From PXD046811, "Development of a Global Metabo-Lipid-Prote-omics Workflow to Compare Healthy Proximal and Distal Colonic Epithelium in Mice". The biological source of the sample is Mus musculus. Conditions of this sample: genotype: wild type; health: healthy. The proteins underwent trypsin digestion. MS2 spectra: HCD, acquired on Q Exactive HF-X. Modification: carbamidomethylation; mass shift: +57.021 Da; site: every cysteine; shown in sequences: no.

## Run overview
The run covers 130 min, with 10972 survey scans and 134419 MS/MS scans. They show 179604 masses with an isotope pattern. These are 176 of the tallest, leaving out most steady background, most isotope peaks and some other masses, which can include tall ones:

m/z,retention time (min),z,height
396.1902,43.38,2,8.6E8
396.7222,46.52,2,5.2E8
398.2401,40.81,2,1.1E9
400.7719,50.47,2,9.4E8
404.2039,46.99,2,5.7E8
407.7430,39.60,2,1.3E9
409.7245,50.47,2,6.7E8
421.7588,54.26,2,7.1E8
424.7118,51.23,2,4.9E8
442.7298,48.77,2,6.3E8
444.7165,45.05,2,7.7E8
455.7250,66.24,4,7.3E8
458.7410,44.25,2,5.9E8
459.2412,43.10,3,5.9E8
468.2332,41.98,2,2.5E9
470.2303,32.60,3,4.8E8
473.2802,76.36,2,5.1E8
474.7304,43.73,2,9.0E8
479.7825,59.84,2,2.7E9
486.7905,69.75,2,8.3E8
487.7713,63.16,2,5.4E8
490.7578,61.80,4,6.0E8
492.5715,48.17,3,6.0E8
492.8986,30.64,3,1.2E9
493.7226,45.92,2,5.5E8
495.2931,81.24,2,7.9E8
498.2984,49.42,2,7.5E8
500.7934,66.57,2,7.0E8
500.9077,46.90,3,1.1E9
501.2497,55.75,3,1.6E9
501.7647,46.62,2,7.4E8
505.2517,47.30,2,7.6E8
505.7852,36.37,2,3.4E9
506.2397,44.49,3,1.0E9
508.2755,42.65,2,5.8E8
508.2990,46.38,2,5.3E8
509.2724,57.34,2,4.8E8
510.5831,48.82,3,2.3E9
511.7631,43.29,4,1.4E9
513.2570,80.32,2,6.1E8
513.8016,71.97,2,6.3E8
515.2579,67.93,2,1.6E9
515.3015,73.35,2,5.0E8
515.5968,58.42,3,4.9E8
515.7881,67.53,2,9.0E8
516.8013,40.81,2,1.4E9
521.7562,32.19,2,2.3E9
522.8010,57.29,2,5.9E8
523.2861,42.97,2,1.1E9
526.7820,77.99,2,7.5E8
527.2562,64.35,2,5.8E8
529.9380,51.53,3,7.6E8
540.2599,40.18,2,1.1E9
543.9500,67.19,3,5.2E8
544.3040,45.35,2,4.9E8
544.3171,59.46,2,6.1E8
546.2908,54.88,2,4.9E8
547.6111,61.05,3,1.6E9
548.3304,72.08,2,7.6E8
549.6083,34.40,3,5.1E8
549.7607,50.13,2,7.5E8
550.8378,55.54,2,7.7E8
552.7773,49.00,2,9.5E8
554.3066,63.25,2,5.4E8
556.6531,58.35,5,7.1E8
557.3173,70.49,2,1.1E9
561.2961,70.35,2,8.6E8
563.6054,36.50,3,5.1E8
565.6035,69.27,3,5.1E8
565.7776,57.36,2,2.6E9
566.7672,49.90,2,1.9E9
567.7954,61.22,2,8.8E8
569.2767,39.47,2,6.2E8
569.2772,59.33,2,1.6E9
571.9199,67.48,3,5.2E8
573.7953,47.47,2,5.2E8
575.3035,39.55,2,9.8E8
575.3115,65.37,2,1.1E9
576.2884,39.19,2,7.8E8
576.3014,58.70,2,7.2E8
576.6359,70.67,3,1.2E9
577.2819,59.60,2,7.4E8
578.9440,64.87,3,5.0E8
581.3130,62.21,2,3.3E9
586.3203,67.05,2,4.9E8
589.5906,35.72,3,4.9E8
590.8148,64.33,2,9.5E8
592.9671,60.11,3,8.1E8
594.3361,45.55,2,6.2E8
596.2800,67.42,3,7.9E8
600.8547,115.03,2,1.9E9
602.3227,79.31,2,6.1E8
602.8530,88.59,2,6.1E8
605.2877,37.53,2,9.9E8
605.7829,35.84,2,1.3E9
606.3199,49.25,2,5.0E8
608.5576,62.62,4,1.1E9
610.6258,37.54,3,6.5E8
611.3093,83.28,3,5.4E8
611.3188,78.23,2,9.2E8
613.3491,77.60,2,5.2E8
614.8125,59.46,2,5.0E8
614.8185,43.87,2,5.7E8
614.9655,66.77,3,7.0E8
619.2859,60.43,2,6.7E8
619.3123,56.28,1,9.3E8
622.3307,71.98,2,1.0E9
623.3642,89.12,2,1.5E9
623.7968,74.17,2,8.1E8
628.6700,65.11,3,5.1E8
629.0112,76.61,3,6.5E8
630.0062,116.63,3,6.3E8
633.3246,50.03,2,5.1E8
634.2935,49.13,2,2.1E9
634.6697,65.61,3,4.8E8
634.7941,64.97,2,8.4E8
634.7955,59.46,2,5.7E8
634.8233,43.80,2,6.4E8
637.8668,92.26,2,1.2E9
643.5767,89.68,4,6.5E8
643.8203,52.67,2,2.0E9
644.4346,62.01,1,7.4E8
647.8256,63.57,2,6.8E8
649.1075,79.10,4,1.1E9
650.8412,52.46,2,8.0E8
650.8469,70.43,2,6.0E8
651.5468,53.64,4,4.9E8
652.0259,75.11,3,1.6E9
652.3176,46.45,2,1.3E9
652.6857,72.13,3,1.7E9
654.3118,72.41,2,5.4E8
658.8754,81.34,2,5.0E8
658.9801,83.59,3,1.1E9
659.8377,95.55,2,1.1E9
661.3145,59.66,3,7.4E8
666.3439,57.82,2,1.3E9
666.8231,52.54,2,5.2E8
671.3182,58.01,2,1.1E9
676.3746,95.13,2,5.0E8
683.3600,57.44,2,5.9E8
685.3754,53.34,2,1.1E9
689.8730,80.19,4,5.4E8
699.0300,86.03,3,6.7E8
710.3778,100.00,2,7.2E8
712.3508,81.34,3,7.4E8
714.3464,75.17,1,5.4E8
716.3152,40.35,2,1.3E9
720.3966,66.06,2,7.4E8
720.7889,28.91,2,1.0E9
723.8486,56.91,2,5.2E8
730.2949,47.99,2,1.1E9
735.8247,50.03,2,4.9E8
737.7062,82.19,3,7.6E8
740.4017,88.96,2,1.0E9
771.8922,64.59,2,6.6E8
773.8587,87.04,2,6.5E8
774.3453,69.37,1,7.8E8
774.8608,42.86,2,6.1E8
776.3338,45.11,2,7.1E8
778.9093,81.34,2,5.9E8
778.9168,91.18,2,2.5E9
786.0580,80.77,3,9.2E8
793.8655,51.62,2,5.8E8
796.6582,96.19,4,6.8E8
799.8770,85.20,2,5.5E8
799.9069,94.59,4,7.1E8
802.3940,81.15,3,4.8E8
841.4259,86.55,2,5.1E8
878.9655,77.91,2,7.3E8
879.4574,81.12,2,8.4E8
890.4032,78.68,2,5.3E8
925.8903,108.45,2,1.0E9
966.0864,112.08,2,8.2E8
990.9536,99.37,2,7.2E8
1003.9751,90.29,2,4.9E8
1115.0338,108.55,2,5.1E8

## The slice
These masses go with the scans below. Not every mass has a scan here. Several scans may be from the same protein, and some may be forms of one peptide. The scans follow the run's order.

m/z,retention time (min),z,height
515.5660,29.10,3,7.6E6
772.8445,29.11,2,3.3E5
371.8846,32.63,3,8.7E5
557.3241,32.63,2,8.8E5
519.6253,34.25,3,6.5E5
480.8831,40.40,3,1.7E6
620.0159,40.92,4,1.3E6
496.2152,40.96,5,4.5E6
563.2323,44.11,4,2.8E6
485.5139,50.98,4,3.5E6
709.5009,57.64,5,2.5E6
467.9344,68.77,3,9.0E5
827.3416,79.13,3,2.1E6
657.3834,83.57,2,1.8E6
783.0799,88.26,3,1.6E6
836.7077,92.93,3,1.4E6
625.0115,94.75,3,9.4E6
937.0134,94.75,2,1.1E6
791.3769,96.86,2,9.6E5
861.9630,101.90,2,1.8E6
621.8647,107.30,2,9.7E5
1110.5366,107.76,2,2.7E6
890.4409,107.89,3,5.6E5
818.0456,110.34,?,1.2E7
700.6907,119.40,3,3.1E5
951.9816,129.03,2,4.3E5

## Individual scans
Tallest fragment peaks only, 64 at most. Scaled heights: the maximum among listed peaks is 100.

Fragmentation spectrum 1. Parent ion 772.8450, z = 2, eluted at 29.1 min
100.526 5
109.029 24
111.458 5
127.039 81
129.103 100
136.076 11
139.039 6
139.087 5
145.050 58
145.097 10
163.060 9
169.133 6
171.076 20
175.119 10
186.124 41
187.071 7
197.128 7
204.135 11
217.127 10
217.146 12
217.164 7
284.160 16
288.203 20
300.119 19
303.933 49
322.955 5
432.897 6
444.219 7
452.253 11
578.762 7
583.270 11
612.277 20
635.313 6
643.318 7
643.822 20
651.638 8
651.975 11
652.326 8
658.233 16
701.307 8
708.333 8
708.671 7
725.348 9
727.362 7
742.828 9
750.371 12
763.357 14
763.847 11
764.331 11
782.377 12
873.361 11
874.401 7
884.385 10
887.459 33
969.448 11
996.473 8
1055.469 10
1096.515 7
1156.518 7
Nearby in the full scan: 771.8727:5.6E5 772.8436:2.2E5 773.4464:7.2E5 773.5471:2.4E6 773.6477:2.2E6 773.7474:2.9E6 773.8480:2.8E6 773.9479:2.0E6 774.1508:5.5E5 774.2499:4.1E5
Hits:
1. SPDNEDPGDSKDIR (90%)
From: Golgi phosphoprotein 3-like (Golph3l, Q8R088)
Explained peaks: y1 (175.119) | y2 (288.203) | b3 (300.119) | b6 (658.233) | precursor-H2O 2+ (763.847) | precursor-NH3 2+ (764.331) | y8 (887.459)

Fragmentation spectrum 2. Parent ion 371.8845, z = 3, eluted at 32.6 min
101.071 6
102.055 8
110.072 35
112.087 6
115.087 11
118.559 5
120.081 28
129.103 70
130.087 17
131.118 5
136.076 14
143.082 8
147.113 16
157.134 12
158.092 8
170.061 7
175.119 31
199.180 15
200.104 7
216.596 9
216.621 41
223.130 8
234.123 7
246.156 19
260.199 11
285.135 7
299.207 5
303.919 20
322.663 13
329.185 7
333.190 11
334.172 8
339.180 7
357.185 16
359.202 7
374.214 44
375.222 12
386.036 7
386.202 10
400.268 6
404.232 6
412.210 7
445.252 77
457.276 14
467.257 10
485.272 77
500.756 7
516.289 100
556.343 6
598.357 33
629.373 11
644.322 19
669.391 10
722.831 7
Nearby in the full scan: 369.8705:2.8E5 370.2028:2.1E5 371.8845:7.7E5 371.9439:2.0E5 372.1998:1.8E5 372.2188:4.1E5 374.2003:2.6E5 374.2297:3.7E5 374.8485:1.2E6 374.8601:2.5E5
Hits:
1. KAEGVLAAQAR (99%)
From: Laminin subunit beta-2 (Lamb2, Q61292)
Explained peaks: imm Q (101.071) | imm E (102.055) | imm R-NH3 (112.087) | int(AA-CO) (115.087) | int(AA) (143.082) | y1-NH3 (158.092) | y1 (175.119) | int(AQ) (200.104) | y4 2+ (223.130) | y2 (246.156) | b3 (329.185) | y3-NH3 (357.185) | y3 (374.214) | b4 (386.202) | y4 (445.252) | a5 (457.276) | b5-H2O (467.257) | b5 (485.272) | y5 (516.289) | b6 (598.357) | y6 (629.373) | b7 (669.391)

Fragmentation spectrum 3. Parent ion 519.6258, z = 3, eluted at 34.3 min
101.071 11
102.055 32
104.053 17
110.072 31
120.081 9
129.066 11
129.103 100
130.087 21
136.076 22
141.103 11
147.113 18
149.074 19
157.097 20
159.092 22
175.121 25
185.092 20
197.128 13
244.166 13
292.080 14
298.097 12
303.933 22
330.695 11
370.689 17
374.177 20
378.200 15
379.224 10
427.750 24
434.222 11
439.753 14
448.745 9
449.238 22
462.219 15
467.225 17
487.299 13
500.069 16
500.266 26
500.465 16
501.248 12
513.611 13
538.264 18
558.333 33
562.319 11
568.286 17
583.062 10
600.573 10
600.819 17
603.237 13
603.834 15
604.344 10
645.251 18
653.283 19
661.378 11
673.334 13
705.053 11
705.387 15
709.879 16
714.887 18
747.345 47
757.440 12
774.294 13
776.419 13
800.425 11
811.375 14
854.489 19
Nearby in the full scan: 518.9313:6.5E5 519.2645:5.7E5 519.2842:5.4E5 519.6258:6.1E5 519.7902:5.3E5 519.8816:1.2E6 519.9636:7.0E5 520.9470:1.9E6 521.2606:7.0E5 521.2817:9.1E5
Hits:
1. KPQAEKVDVIAGSSK (90%)
From: Bromodomain-containing protein 4 (Brd4, Q9ESU6)
Explained peaks: imm Q (101.071) | imm E (102.055) | y1-H2O (129.103) | y1-NH3 (130.087) | y1 (147.113) | y4 (378.200) | b8 2+ (448.745) | y5 (449.238) | y6 (562.319) | y7 (661.378) | y14 2+ (714.887) | y8 (776.419)
Another precursor seems to contribute: GRAPGEQDWASRPK, 3+, precursor 518.93. Ions: y2 (244.166) | y4 (487.299) | y5 (558.333) | b6 (568.286) | b8 (811.375)

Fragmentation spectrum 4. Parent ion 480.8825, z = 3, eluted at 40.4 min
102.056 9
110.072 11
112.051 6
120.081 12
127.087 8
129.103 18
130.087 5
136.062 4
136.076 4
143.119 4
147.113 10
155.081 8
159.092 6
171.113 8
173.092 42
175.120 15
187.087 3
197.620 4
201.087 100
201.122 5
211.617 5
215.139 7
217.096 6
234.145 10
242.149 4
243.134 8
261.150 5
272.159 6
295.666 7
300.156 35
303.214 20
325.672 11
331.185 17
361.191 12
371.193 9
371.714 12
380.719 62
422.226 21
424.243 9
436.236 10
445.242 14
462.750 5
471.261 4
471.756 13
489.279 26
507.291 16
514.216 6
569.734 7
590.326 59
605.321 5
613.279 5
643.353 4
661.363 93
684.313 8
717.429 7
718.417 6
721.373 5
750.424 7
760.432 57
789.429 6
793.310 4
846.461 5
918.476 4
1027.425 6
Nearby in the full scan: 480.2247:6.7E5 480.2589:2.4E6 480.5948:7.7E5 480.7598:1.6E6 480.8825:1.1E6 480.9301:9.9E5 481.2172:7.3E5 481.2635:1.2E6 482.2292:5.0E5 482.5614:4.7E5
Hits:
1. VWQPHSCMMHK (55%)
2. anything else (45%)
From: N-acetylneuraminate (7)9-O-acetyltransferase (Casd1, Q7TN73), if the peptide is right
Explained peaks: imm H (110.072) | y1-H2O (129.103) | y1-NH3 (130.087) | y1 (147.113) | imm W (159.092) | y8 2+ (514.216) | y9-NH3 2+ (569.734) | y6 (793.310) | y8 (1027.425)

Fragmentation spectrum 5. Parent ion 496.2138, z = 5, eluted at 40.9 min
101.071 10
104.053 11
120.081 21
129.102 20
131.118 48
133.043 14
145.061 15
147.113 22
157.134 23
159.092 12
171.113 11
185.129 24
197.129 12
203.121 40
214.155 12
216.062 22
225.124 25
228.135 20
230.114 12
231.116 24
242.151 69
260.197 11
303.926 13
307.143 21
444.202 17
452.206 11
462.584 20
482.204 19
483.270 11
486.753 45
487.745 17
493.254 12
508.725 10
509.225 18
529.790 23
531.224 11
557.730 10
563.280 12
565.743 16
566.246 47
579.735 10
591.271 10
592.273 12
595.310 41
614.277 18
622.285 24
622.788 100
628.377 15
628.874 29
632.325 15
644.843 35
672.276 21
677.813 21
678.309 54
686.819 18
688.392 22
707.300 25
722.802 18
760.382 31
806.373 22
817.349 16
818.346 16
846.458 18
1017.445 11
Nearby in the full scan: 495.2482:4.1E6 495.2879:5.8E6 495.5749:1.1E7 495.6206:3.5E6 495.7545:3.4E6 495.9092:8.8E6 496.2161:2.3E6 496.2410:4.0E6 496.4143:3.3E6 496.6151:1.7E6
Hits:
1. ARGPTCNEFTGQCHCHAGFGGR (90%)
From: Laminin subunit beta-2 (Lamb2, Q61292)
Explained peaks: imm Q (101.071) | imm F (120.081) | imm C(cam) (133.043) | y13 3+ (482.204) | b5 (483.270) | y5 (493.254) | b9-NH3 2+ (508.725) | y14 3+ (531.224) | y10 2+ (579.735) | y12 2+ (672.276) | y13 2+ (722.802)

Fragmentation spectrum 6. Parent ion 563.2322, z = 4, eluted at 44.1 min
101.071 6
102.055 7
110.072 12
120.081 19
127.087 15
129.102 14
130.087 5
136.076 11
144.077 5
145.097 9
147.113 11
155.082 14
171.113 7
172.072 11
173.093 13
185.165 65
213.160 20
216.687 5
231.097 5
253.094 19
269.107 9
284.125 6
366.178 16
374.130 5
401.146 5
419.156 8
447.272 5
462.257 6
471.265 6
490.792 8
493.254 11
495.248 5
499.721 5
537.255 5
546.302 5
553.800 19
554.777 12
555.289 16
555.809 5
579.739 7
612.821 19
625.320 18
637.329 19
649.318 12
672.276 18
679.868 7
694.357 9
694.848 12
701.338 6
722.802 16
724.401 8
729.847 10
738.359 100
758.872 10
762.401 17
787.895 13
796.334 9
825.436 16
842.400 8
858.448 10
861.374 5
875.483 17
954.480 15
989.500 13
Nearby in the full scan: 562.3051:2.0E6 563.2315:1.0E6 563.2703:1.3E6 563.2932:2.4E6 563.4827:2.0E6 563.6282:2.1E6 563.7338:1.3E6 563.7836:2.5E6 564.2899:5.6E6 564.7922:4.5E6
Compared with scan 5, this peptide measures about 227.13 Da lighter. The peaks in common include scan 5's y5, y10 2+, y12 2+ and y13 2+.
Hits:
1. GPTCNEFTGQCHCHAGFGGR (90%)
From: Laminin subunit beta-2 (Lamb2, Q61292)
Explained peaks: imm Q (101.071) | imm E (102.055) | imm H (110.072) | imm F (120.081) | a2 (127.087) | b2 (155.082) | y5 (493.254) | y9 2+ (499.721) | y10 2+ (579.739) | y12 2+ (672.276) | y7 (701.338) | y13 2+ (722.802) | y14 2+ (796.334) | y8 (861.374)

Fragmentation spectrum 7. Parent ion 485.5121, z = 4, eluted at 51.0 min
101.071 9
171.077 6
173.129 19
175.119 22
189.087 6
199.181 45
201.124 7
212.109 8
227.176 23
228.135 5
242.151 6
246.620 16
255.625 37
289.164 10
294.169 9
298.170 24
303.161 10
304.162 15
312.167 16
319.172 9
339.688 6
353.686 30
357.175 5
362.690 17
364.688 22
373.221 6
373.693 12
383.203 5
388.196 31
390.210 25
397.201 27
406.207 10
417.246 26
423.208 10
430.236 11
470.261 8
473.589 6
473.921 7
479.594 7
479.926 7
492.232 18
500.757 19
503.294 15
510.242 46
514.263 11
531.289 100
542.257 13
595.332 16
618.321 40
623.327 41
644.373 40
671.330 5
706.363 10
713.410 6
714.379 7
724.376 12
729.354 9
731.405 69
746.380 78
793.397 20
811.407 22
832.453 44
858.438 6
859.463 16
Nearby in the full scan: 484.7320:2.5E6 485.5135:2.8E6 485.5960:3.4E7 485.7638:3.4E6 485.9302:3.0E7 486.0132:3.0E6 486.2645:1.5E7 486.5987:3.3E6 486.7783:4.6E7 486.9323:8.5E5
Hits:
1. RRPGPHSPDPENLLTPR (45%)
2. anything else (55%)
From: Large ribosomal subunit protein mL64 (Gadd45gip1, Q9CR59), if the peptide is right
Explained peaks: y1 (175.119) | y3 (373.221) | y8 2+ (470.261) | b9 2+ (500.757)
Another precursor seems to contribute: RHESLTSLNLER, 3+, precursor 485.60. Ions: b2 (294.169) | y2 (304.162) | y3 (417.246) | b3 (423.208) | b4 (510.242) | y4 (531.289) | b5 (623.327) | y5 (644.373) | b6 (724.376) | y6 (731.405) | b7 (811.407) | y7 (832.453)

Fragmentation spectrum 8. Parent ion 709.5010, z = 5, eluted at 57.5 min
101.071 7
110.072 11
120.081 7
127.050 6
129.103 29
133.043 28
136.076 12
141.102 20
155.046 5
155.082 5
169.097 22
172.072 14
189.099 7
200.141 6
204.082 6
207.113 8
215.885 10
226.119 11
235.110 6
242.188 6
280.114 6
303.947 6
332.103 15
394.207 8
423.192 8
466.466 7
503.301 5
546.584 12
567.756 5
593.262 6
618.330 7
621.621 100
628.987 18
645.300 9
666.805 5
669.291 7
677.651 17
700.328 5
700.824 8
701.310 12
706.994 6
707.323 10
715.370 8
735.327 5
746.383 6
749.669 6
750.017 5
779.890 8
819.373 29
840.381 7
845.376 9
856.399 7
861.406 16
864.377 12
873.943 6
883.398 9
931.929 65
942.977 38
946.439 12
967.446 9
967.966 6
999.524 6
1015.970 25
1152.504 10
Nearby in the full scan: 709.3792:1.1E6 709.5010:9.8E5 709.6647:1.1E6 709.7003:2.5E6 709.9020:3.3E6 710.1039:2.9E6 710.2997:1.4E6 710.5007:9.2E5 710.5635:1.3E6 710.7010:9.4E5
Hits:
1. GNCFCYGHASQCAPAPGAPAHAEGMVHGACICK (90%)
From: Laminin subunit beta-2 (Lamb2, Q61292)
Explained peaks: imm Q (101.071) | imm H (110.072) | imm F (120.081) | y1-H2O (129.103) | imm C(cam) (133.043) | imm Y (136.076) | int(AP-CO) (141.102) | b2-NH3 (155.046) | int(PG) (155.082) | int(AP) (169.097) | b2 (172.072) | int(APG) (226.119) | b3 (332.103) | int(PAPGA) (394.207) | y7 2+ (423.192) | y15 3+ (546.584) | y18 3+ (621.621) | y19 3+ (645.300) | y20 3+ (677.651) | y13 2+ (735.327) | y15 2+ (819.373) | y7 (845.376) | y17 2+ (883.398) | y18 2+ (931.929) | y19 2+ (967.446) | y20 2+ (1015.970)

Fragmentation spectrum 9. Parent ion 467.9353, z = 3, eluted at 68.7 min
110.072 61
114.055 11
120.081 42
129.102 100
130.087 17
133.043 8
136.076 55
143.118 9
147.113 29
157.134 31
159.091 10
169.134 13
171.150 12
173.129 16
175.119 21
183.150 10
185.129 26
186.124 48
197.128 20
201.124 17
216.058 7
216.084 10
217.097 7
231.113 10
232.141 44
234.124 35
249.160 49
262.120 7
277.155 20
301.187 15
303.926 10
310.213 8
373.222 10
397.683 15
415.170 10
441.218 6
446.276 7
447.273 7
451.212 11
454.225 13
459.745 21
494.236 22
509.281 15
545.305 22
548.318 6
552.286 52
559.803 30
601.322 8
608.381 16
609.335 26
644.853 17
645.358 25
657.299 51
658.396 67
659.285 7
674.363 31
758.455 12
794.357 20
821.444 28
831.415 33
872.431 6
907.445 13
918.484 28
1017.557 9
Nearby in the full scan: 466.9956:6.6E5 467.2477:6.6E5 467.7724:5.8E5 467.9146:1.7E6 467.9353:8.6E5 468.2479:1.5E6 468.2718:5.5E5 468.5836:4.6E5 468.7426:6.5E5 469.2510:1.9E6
Hits:
1. LAVTVCINKIDR (99%)
From: 116 kDa U5 small nuclear ribonucleoprotein component (Eftud2, O08810)
Explained peaks: imm C(cam) (133.043) | a2 (157.134) | y1 (175.119) | b2 (185.129) | y7 2+ (459.745) | y8 2+ (509.281) | b10-NH3 2+ (548.318) | y9 2+ (559.803) | y10 2+ (609.335) | y11 2+ (644.853) | y11 2+ isotope (645.358) | y6 (758.455) | y7 (918.484) | y8 (1017.557)

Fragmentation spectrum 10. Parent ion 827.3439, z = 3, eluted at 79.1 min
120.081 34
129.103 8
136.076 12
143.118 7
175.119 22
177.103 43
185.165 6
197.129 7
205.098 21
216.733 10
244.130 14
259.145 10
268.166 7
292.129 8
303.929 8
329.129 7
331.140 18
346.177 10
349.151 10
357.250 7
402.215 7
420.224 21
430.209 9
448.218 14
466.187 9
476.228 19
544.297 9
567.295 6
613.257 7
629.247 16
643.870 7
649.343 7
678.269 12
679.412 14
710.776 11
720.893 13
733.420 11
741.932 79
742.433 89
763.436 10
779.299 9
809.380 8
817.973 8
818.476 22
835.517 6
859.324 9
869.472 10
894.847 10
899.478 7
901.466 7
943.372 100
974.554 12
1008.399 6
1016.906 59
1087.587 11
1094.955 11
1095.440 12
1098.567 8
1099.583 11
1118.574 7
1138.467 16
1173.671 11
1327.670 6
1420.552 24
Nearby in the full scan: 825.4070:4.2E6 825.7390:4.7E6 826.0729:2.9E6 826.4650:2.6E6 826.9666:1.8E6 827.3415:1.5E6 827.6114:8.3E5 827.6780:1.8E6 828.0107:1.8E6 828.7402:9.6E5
Hits:
1. GFSGVFPACHPCHACFGDWDR (99%)
From: Laminin subunit beta-2 (Lamb2, Q61292)
Explained peaks: imm F (120.081) | y1 (175.119) | a2 (177.103) | b2 (205.098) | int(SGV) (244.130) | b3 (292.129) | int(PAC) (329.129) | b4-H2O (331.140) | b4 (349.151) | a5 (420.224) | b5-H2O (430.209) | b5 (448.218) | int(PACH) (466.187) | y3 (476.228) | y11 2+ (710.776) | y13 2+ (859.324) | y14 2+ (894.847) | y15 2+ (943.372) | y8-H2O (1008.399) | y16 2+ (1016.906) | y18 2+ (1094.955) | y19 2+ (1138.467) | y11 (1420.552)

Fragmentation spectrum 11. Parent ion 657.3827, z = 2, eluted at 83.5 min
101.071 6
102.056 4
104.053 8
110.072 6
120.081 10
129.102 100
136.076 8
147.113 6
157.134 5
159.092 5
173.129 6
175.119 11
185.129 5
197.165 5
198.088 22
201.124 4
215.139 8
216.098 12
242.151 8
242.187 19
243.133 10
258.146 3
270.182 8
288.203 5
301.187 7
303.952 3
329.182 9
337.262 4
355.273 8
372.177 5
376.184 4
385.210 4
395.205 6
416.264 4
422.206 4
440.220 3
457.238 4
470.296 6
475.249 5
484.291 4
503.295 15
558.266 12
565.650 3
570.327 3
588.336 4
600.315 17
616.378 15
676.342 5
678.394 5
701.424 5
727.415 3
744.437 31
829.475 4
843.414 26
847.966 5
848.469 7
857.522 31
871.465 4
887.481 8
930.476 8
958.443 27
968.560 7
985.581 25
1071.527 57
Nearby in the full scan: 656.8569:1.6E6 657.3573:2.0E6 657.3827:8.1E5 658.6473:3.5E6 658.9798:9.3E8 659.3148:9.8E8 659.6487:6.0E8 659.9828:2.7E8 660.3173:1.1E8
Hits:
1. GSALQLQLSQLR (99%)
From: RUN and FYVE domain-containing protein 1 (Rufy1, Q8BIJ7)
Explained peaks: imm Q (101.071) | y1 (175.119) | b3-H2O (198.088) | b3 (216.098) | y2 (288.203) | a4 (301.187) | b4 (329.182) | y3 (416.264) | b5 (457.238) | y8-H2O 2+ (484.291) | y4 (503.295) | b6 (570.327) | y5 (616.378) | y6-NH3 (727.415) | y6 (744.437) | y7 (857.522) | y8-NH3 (968.560) | y8 (985.581)
Another precursor seems to contribute: LKLDWVYGYR, 2+, precursor 656.86. Ions: b2 (242.187) | b3 (355.273) | y3 (395.205) | b4 (470.296) | y4 (558.266) | y6 (843.414) | y7 (958.443) | y8 (1071.527)

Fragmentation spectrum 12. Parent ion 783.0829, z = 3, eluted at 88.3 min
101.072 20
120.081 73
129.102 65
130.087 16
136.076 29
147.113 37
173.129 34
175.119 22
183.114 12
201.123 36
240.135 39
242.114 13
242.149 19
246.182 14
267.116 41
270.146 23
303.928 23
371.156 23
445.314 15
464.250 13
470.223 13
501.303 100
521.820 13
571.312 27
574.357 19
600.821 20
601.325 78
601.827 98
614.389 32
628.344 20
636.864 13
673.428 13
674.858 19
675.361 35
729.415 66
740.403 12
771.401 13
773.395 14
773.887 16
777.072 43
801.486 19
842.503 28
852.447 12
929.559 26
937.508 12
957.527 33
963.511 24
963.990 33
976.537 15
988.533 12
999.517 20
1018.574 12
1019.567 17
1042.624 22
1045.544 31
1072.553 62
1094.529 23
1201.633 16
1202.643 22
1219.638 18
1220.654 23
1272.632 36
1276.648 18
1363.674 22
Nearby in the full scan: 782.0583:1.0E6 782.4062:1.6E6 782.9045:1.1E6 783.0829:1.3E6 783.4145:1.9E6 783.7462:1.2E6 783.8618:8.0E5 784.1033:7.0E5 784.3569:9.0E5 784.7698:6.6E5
Hits:
1. EKDTSCLLQTELQQVEGLKK (90%)
From: RUN and FYVE domain-containing protein 1 (Rufy1, Q8BIJ7)
Explained peaks: imm Q (101.072) | y1-H2O (129.102) | y1-NH3 (130.087) | y1 (147.113) | b2-H2O (240.135) | y4 (445.314) | y9 2+ (521.820) | y5 (574.357) | y11-NH3 2+ (628.344) | y11 2+ (636.864) | y6 (673.428) | b13 2+ (773.887) | precursor-H2O 3+ (777.072) | y7 (801.486) | y16 2+ (937.508) | y9 (1042.624) | y18 2+ (1045.544)

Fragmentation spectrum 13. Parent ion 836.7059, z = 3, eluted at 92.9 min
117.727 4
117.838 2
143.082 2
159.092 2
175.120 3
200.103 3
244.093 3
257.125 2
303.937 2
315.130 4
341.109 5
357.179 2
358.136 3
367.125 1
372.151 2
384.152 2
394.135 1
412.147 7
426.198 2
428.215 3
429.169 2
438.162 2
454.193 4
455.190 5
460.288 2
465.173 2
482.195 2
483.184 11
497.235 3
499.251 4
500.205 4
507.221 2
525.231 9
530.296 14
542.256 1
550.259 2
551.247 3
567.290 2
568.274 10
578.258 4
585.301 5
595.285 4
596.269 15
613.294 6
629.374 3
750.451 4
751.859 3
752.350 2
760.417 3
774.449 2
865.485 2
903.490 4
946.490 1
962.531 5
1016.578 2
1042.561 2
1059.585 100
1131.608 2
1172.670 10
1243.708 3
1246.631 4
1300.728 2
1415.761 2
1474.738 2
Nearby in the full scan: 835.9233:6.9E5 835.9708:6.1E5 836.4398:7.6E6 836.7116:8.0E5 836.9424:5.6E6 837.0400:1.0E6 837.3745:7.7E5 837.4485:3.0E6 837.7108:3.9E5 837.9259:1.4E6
Hits:
1. NGETYN(+0.98)GHLVSCDNWMNINLR (45%)
2. NGETYNGHLVSCDN(+0.98)WMNINLR (5%)
3. anything else (50%)
These differ only in where the modification sits.
From: U6 snRNA-associated Sm-like protein LSm4 (Lsm4, Q9QXA5), if the peptide is right
Explained peaks for the leading candidate: imm W (159.092) | y1 (175.120) | b4-H2O (384.152) | b11-H2O 2+ (578.258) | y5 (629.374) | y12-H2O 2+ (752.350) | y6 (760.417) | y7 (946.490)

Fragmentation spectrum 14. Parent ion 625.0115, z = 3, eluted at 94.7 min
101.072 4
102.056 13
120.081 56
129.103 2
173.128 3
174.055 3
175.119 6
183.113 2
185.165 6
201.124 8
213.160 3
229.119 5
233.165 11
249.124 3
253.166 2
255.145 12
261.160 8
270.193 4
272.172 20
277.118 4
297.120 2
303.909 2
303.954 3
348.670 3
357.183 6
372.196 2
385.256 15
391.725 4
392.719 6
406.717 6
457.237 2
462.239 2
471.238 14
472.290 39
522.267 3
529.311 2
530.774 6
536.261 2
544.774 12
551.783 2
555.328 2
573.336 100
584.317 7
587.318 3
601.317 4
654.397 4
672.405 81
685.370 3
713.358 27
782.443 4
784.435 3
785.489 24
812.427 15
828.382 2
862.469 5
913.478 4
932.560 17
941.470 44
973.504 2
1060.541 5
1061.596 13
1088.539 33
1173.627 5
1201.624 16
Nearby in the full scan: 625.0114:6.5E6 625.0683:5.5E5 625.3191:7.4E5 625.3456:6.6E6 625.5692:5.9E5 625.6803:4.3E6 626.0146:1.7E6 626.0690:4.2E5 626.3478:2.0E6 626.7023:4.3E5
Hits:
1. LREGQEVEFLVTSLPR (99%)
From: Laminin subunit beta-2 (Lamb2, Q61292)
Explained peaks: imm Q (101.072) | imm E (102.056) | imm F (120.081) | int(VT-CO) (173.128) | y1 (175.119) | int(VT-H2O) (183.113) | int(LV-CO) (185.165) | int(VT) (201.124) | int(LV) (213.160) | int(EV) (229.119) | int(FL-CO) (233.165) | int(EF-CO) (249.124) | b2-NH3 (253.166) | y2-NH3 (255.145) | int(FL) (261.160) | b2 (270.193) | y2 (272.172) | int(EF) (277.118) | b6-NH3 2+ (348.670) | b6 2+ (357.183) | y3 (385.256) | b7 2+ (406.717) | b8 2+ (471.238) | y4 (472.290) | b9-NH3 2+ (536.261) | b9 2+ (544.774) | y5-H2O (555.328) | y5 (573.336) | b5 (584.317) | y15 3+ (587.318) | b10 2+ (601.317) | y6-H2O (654.397) | y6 (672.405) | b6 (713.358) | a7 (784.435) | y7 (785.489) | b7 (812.427) | a8 (913.478) | y8 (932.560) | b8 (941.470) | a9 (1060.541) | y9 (1061.596) | b9 (1088.539) | a10 (1173.627) | b10 (1201.624)

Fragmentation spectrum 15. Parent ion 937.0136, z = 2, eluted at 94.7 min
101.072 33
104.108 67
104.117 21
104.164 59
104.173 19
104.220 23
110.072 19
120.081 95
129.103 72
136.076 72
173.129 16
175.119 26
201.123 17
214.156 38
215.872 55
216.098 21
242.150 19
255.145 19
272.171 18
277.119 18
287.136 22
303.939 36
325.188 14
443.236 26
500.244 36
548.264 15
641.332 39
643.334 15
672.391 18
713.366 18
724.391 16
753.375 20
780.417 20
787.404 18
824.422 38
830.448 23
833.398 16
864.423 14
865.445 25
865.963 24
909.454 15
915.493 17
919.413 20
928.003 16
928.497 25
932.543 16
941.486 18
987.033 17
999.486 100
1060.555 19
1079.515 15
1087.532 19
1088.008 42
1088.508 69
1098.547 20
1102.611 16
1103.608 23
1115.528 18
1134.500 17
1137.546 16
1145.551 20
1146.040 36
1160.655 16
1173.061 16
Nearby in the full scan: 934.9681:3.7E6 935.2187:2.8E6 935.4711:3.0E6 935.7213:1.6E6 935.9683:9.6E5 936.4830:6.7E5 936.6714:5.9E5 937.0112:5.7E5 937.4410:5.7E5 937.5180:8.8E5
The same neutral mass as scan 14, in a different charge state and at about the same time. Recurring here: that scan's b6, b8, y1, y2, y6 and y8.
Hits:
1. LREGQEVEFLVTSLPR (90%)
From: Laminin subunit beta-2 (Lamb2, Q61292)
Explained peaks: imm Q (101.072) | imm F (120.081) | y1 (175.119) | y2-NH3 (255.145) | y2 (272.171) | y6 (672.391) | b6 (713.366) | precursor-H2O 2+ (928.003) | precursor-NH3 2+ (928.497) | y8 (932.543) | b8 (941.486) | y10 (1160.655)

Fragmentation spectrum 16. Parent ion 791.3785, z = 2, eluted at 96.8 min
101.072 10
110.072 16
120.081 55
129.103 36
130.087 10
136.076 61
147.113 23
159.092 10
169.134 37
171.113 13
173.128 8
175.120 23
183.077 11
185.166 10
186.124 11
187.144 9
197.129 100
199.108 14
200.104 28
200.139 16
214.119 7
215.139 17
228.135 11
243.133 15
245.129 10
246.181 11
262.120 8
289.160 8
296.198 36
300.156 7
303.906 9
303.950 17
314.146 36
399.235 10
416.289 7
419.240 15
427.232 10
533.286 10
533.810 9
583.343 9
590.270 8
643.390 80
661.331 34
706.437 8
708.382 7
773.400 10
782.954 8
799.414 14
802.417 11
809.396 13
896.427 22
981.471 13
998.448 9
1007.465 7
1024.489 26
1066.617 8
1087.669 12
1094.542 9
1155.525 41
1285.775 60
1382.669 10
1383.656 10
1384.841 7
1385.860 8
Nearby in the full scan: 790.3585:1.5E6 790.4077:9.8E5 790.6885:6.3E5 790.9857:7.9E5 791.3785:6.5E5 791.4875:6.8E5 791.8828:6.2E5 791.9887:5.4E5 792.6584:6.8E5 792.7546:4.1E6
Hits:
1. AQNIMQSFENPFR (99%)
From: Exosome complex component 10 (Exosc10, P56960)
Explained peaks: imm Q (101.072) | imm F (120.081) | y1 (175.120) | b2-NH3 (183.077) | b2 (200.104) | b3 (314.146) | a4 (399.235) | y3 (419.240) | b4 (427.232) | y4 (533.286) | y6 (809.396) | y7 (896.427) | y8-NH3 (1007.465) | y8 (1024.489) | y9 (1155.525) | y11 (1382.669)

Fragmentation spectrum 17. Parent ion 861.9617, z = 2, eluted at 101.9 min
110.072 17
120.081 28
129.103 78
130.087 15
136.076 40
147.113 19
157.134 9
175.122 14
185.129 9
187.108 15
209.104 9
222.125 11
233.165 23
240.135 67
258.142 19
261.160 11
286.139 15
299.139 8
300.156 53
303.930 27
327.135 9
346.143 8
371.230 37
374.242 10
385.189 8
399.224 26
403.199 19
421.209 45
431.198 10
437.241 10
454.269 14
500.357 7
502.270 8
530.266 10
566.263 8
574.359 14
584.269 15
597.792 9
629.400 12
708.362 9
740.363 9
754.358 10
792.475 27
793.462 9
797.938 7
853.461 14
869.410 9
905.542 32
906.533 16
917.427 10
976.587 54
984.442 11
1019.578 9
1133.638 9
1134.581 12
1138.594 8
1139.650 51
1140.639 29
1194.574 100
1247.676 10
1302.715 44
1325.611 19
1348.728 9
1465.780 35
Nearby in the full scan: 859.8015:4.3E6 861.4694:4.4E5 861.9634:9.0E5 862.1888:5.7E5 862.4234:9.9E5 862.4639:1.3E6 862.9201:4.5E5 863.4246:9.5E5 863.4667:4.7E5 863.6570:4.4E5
Hits:
1. EKYYYALYELVIR (99%)
From: Laminin subunit beta-2 (Lamb2, Q61292)
Explained peaks: imm Y (136.076) | y1 (175.122) | b2-H2O (240.135) | b2 (258.142) | b3-H2O (403.199) | b3 (421.209) | y4 (500.357) | b4-H2O (566.263) | b4 (584.269) | y5 (629.400) | y6 (792.475) | y7 (905.542) | y8 (976.587) | y9 (1139.650) | y10 (1302.715) | y11 (1465.780)

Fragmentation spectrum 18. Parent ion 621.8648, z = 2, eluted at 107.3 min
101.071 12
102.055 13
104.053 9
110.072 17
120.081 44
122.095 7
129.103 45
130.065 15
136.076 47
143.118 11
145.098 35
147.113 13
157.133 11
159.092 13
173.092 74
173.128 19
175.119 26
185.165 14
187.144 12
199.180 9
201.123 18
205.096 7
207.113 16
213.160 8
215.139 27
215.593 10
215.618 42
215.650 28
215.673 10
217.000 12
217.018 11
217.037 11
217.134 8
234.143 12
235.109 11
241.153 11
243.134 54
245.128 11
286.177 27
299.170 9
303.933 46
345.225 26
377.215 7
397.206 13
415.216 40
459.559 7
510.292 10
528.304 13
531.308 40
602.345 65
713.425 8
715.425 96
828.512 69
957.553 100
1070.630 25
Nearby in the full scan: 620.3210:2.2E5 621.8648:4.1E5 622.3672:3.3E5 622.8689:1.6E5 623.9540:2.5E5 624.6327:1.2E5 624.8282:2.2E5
Hits:
1. TAIEILAWGLR (99%)
From: Myoferlin (Myof, Q69ZN7) (or a close relative)
Explained peaks: imm E (102.055) | a2 (145.098) | imm W (159.092) | b2 (173.092) | y1 (175.119) | int(IE-CO) (215.139) | int(IE) (243.134) | b3 (286.177) | y3 (345.225) | b4-H2O (397.206) | b4 (415.216) | b5-H2O (510.292) | b5 (528.304) | y4 (531.308) | y5 (602.345) | y6 (715.425) | y7 (828.512) | y8 (957.553) | y9 (1070.630)

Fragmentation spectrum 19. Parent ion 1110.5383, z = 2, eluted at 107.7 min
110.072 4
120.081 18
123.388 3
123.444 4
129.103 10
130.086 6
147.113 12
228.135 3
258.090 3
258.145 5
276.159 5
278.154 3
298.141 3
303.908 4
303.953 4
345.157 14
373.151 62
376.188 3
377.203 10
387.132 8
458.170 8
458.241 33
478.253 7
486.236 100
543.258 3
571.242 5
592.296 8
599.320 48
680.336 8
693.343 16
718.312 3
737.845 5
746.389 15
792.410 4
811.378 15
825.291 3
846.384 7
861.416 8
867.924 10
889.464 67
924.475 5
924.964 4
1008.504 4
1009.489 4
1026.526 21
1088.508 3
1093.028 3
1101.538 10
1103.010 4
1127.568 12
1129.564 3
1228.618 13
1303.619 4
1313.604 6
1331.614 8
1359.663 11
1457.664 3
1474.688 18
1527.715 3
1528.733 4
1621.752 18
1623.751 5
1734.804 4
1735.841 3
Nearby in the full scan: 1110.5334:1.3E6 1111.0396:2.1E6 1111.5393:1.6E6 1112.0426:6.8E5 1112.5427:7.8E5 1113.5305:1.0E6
Hits:
1. (-17.03)-QNFLLFDMTTHPVTNTTEK (99%)
From: Golgi phosphoprotein 3-like (Golph3l, Q8R088)
Explained peaks: imm H (110.072) | imm F (120.081) | y1-H2O (129.103) | y1-NH3 (130.086) | y1 (147.113) | y2-H2O (258.145) | y2 (276.159) | a3 (345.157) | b3 (373.151) | int(LFD) (376.188) | y3 (377.203) | a4 (458.241) | y4 (478.253) | b4 (486.236) | y5 (592.296) | b5 (599.320) | y12 2+ (680.336) | y6 (693.343) | y13 2+ (737.845) | b6 (746.389) | y7 (792.410) | y14 2+ (811.378) | b7 (861.416) | y15 2+ (867.924) | y8 (889.464) | y16 2+ (924.475) | y9-H2O (1008.504) | y9-NH3 (1009.489) | y9 (1026.526) | precursor-H2O 2+ (1101.538) | y10 (1127.568) | y11 (1228.618) | a11 (1303.619) | b11-H2O (1313.604) | b11 (1331.614) | y12 (1359.663) | y13-NH3 (1457.664) | y13 (1474.688) | y14 (1621.752)

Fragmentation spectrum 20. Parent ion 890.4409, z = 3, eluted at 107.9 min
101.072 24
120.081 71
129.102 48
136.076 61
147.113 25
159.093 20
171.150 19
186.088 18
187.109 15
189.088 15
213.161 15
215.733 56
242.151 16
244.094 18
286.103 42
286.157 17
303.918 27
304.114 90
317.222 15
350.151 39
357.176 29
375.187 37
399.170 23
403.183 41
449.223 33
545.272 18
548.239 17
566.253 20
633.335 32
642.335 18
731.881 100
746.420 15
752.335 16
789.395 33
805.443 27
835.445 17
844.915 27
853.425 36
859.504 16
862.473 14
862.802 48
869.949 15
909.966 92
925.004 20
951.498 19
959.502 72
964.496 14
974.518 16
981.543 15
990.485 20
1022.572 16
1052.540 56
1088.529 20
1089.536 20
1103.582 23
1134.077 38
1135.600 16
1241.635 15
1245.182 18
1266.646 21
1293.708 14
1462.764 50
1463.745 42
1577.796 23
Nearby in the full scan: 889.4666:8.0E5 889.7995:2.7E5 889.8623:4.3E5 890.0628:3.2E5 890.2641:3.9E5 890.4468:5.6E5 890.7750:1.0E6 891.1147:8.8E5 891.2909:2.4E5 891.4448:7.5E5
Hits:
1. TSDVYWVLQDPVYEDLLSENRK (99%)
From: N-acetylneuraminate (7)9-O-acetyltransferase (Casd1, Q7TN73)
Explained peaks: imm Q (101.072) | y1-H2O (129.102) | imm Y (136.076) | y1 (147.113) | imm W (159.093) | b2 (189.088) | int(VL) (213.161) | int(LQ) (242.151) | int(QD) (244.094) | b3-H2O (286.103) | int(WV) (286.157) | b3 (304.114) | int(YW) (350.151) | int(LQD) (357.176) | a4 (375.187) | b4 (403.183) | int(VYW) (449.223) | b5-H2O (548.239) | b5 (566.253) | y5 (633.335) | y12 2+ (731.881) | y6 (746.420) | b6 (752.335) | y13 2+ (789.395) | y14-NH3 2+ (844.915) | y14 2+ (853.425) | y7 (859.504) | y15 2+ (909.966) | y16 2+ (959.502) | b8 (964.496) | y8 (974.518) | y17 2+ (1052.540) | y9 (1103.582) | y18 2+ (1134.077) | y10 (1266.646) | y12 (1462.764) | y13 (1577.796)

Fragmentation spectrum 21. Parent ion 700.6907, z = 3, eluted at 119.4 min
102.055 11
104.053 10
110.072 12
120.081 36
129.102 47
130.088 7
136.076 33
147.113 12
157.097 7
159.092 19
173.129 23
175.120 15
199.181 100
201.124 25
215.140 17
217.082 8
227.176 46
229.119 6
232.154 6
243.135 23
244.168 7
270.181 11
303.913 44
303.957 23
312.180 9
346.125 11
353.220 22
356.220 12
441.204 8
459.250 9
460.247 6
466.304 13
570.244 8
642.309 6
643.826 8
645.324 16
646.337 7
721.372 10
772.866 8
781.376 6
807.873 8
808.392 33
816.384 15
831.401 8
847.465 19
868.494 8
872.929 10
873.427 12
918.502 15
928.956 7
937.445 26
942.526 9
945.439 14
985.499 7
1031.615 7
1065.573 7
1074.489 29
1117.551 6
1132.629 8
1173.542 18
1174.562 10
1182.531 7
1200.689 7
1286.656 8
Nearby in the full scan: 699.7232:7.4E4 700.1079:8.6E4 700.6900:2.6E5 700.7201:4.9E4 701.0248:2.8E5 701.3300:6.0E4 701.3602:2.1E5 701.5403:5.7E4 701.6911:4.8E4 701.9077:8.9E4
Hits:
1. LLELSEELVENWWFHR (99%)
From: Protein disulfide isomerase Creld1 (Creld1, Q91XD7)
Explained peaks: imm E (102.055) | imm H (110.072) | imm F (120.081) | imm W (159.092) | int(LS-CO) (173.129) | y1 (175.120) | a2 (199.181) | int(LS) (201.124) | int(LE-CO) (215.140) | int(SE) (217.082) | b2 (227.176) | int(VE) (229.119) | int(LE) (243.135) | y2 (312.180) | int(SEE) (346.125) | b3 (356.220) | y3 (459.250) | y9 2+ (643.826) | y4 (645.324) | y11 2+ (772.866) | y12-NH3 2+ (807.873) | y12 2+ (816.384) | y5 (831.401) | y13 2+ (872.929) | y13 2+ isotope (873.427) | y14 2+ (937.445) | y6 (945.439) | y7 (1074.489) | y8 (1173.542) | y9 (1286.656)

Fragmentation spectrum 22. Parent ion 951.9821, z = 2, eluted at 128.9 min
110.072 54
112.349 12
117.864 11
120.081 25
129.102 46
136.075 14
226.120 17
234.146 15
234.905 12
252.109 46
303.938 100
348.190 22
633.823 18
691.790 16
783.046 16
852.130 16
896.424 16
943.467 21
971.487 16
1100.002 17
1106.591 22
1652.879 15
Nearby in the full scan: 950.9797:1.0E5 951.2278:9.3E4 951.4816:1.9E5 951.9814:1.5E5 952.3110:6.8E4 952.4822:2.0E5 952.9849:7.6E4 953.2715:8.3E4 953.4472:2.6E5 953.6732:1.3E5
Hits:
1. HNATEMIWAVLAAFNKS (90%)
From: Golgi phosphoprotein 3-like (Golph3l, Q8R088)
Explained peaks: imm H (110.072) | imm F (120.081) | y2 (234.146) | b2 (252.109) | y3 (348.190) | b11 2+ (633.823) | precursor-NH3 2+ (943.467)

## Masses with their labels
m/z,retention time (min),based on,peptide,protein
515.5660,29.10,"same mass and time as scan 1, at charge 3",SPDNEDPGDSKDIR,Golph3l
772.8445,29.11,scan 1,SPDNEDPGDSKDIR,Golph3l
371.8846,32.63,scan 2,KAEGVLAAQAR,Lamb2
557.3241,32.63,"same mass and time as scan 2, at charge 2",KAEGVLAAQAR,Lamb2
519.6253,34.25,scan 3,KPQAEKVDVIAGSSK,Brd4
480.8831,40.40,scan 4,VWQPHSCMMHK (uncertain),"Casd1, if the peptide is right"
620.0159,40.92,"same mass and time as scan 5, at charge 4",ARGPTCNEFTGQCHCHAGFGGR,Lamb2
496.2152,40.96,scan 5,ARGPTCNEFTGQCHCHAGFGGR,Lamb2
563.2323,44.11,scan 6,GPTCNEFTGQCHCHAGFGGR,Lamb2
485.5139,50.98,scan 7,RRPGPHSPDPENLLTPR (only a guess),"Gadd45gip1, if the peptide is right"
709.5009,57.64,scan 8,GNCFCYGHASQCAPAPGAPAHAEGMVHGACICK,Lamb2
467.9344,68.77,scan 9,LAVTVCINKIDR,Eftud2
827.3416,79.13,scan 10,GFSGVFPACHPCHACFGDWDR,Lamb2
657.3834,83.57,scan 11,GSALQLQLSQLR,Rufy1
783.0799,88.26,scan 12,EKDTSCLLQTELQQVEGLKK,Rufy1
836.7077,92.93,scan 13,NGETYN(+0.98)GHLVSCDNWMNINLR (only a guess),"Lsm4, if the peptide is right"
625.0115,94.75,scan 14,LREGQEVEFLVTSLPR,Lamb2
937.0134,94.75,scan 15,LREGQEVEFLVTSLPR,Lamb2
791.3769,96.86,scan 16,AQNIMQSFENPFR,Exosc10
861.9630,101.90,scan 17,EKYYYALYELVIR,Lamb2
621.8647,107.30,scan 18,TAIEILAWGLR,Myof (or a close relative)
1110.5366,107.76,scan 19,(-17.03)-QNFLLFDMTTHPVTNTTEK,Golph3l
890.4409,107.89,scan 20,TSDVYWVLQDPVYEDLLSENRK,Casd1
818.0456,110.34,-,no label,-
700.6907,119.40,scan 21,LLELSEELVENWWFHR,Creld1
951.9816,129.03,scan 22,HNATEMIWAVLAAFNKS,Golph3l

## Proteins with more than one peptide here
- Scans 1, 19 and 22: 3 peptides of Golgi phosphoprotein 3-like (Golph3l, Q8R088). These scans cover residues 32-45, 178-196 and 269-285 of its 285 residues.
- Scans 2, 5, 6, 8, 10, 14, 15 and 17: 7 peptides of Laminin subunit beta-2 (Lamb2, Q61292). These scans cover residues 271-316, 605-620, 1103-1124, 1180-1200 and 1721-1731 of its 1799 residues.
- Scans 11 and 12: 2 peptides of RUN and FYVE domain-containing protein 1 (Rufy1, Q8BIJ7). These scans cover residues 534-545 and 572-591 of its 712 residues.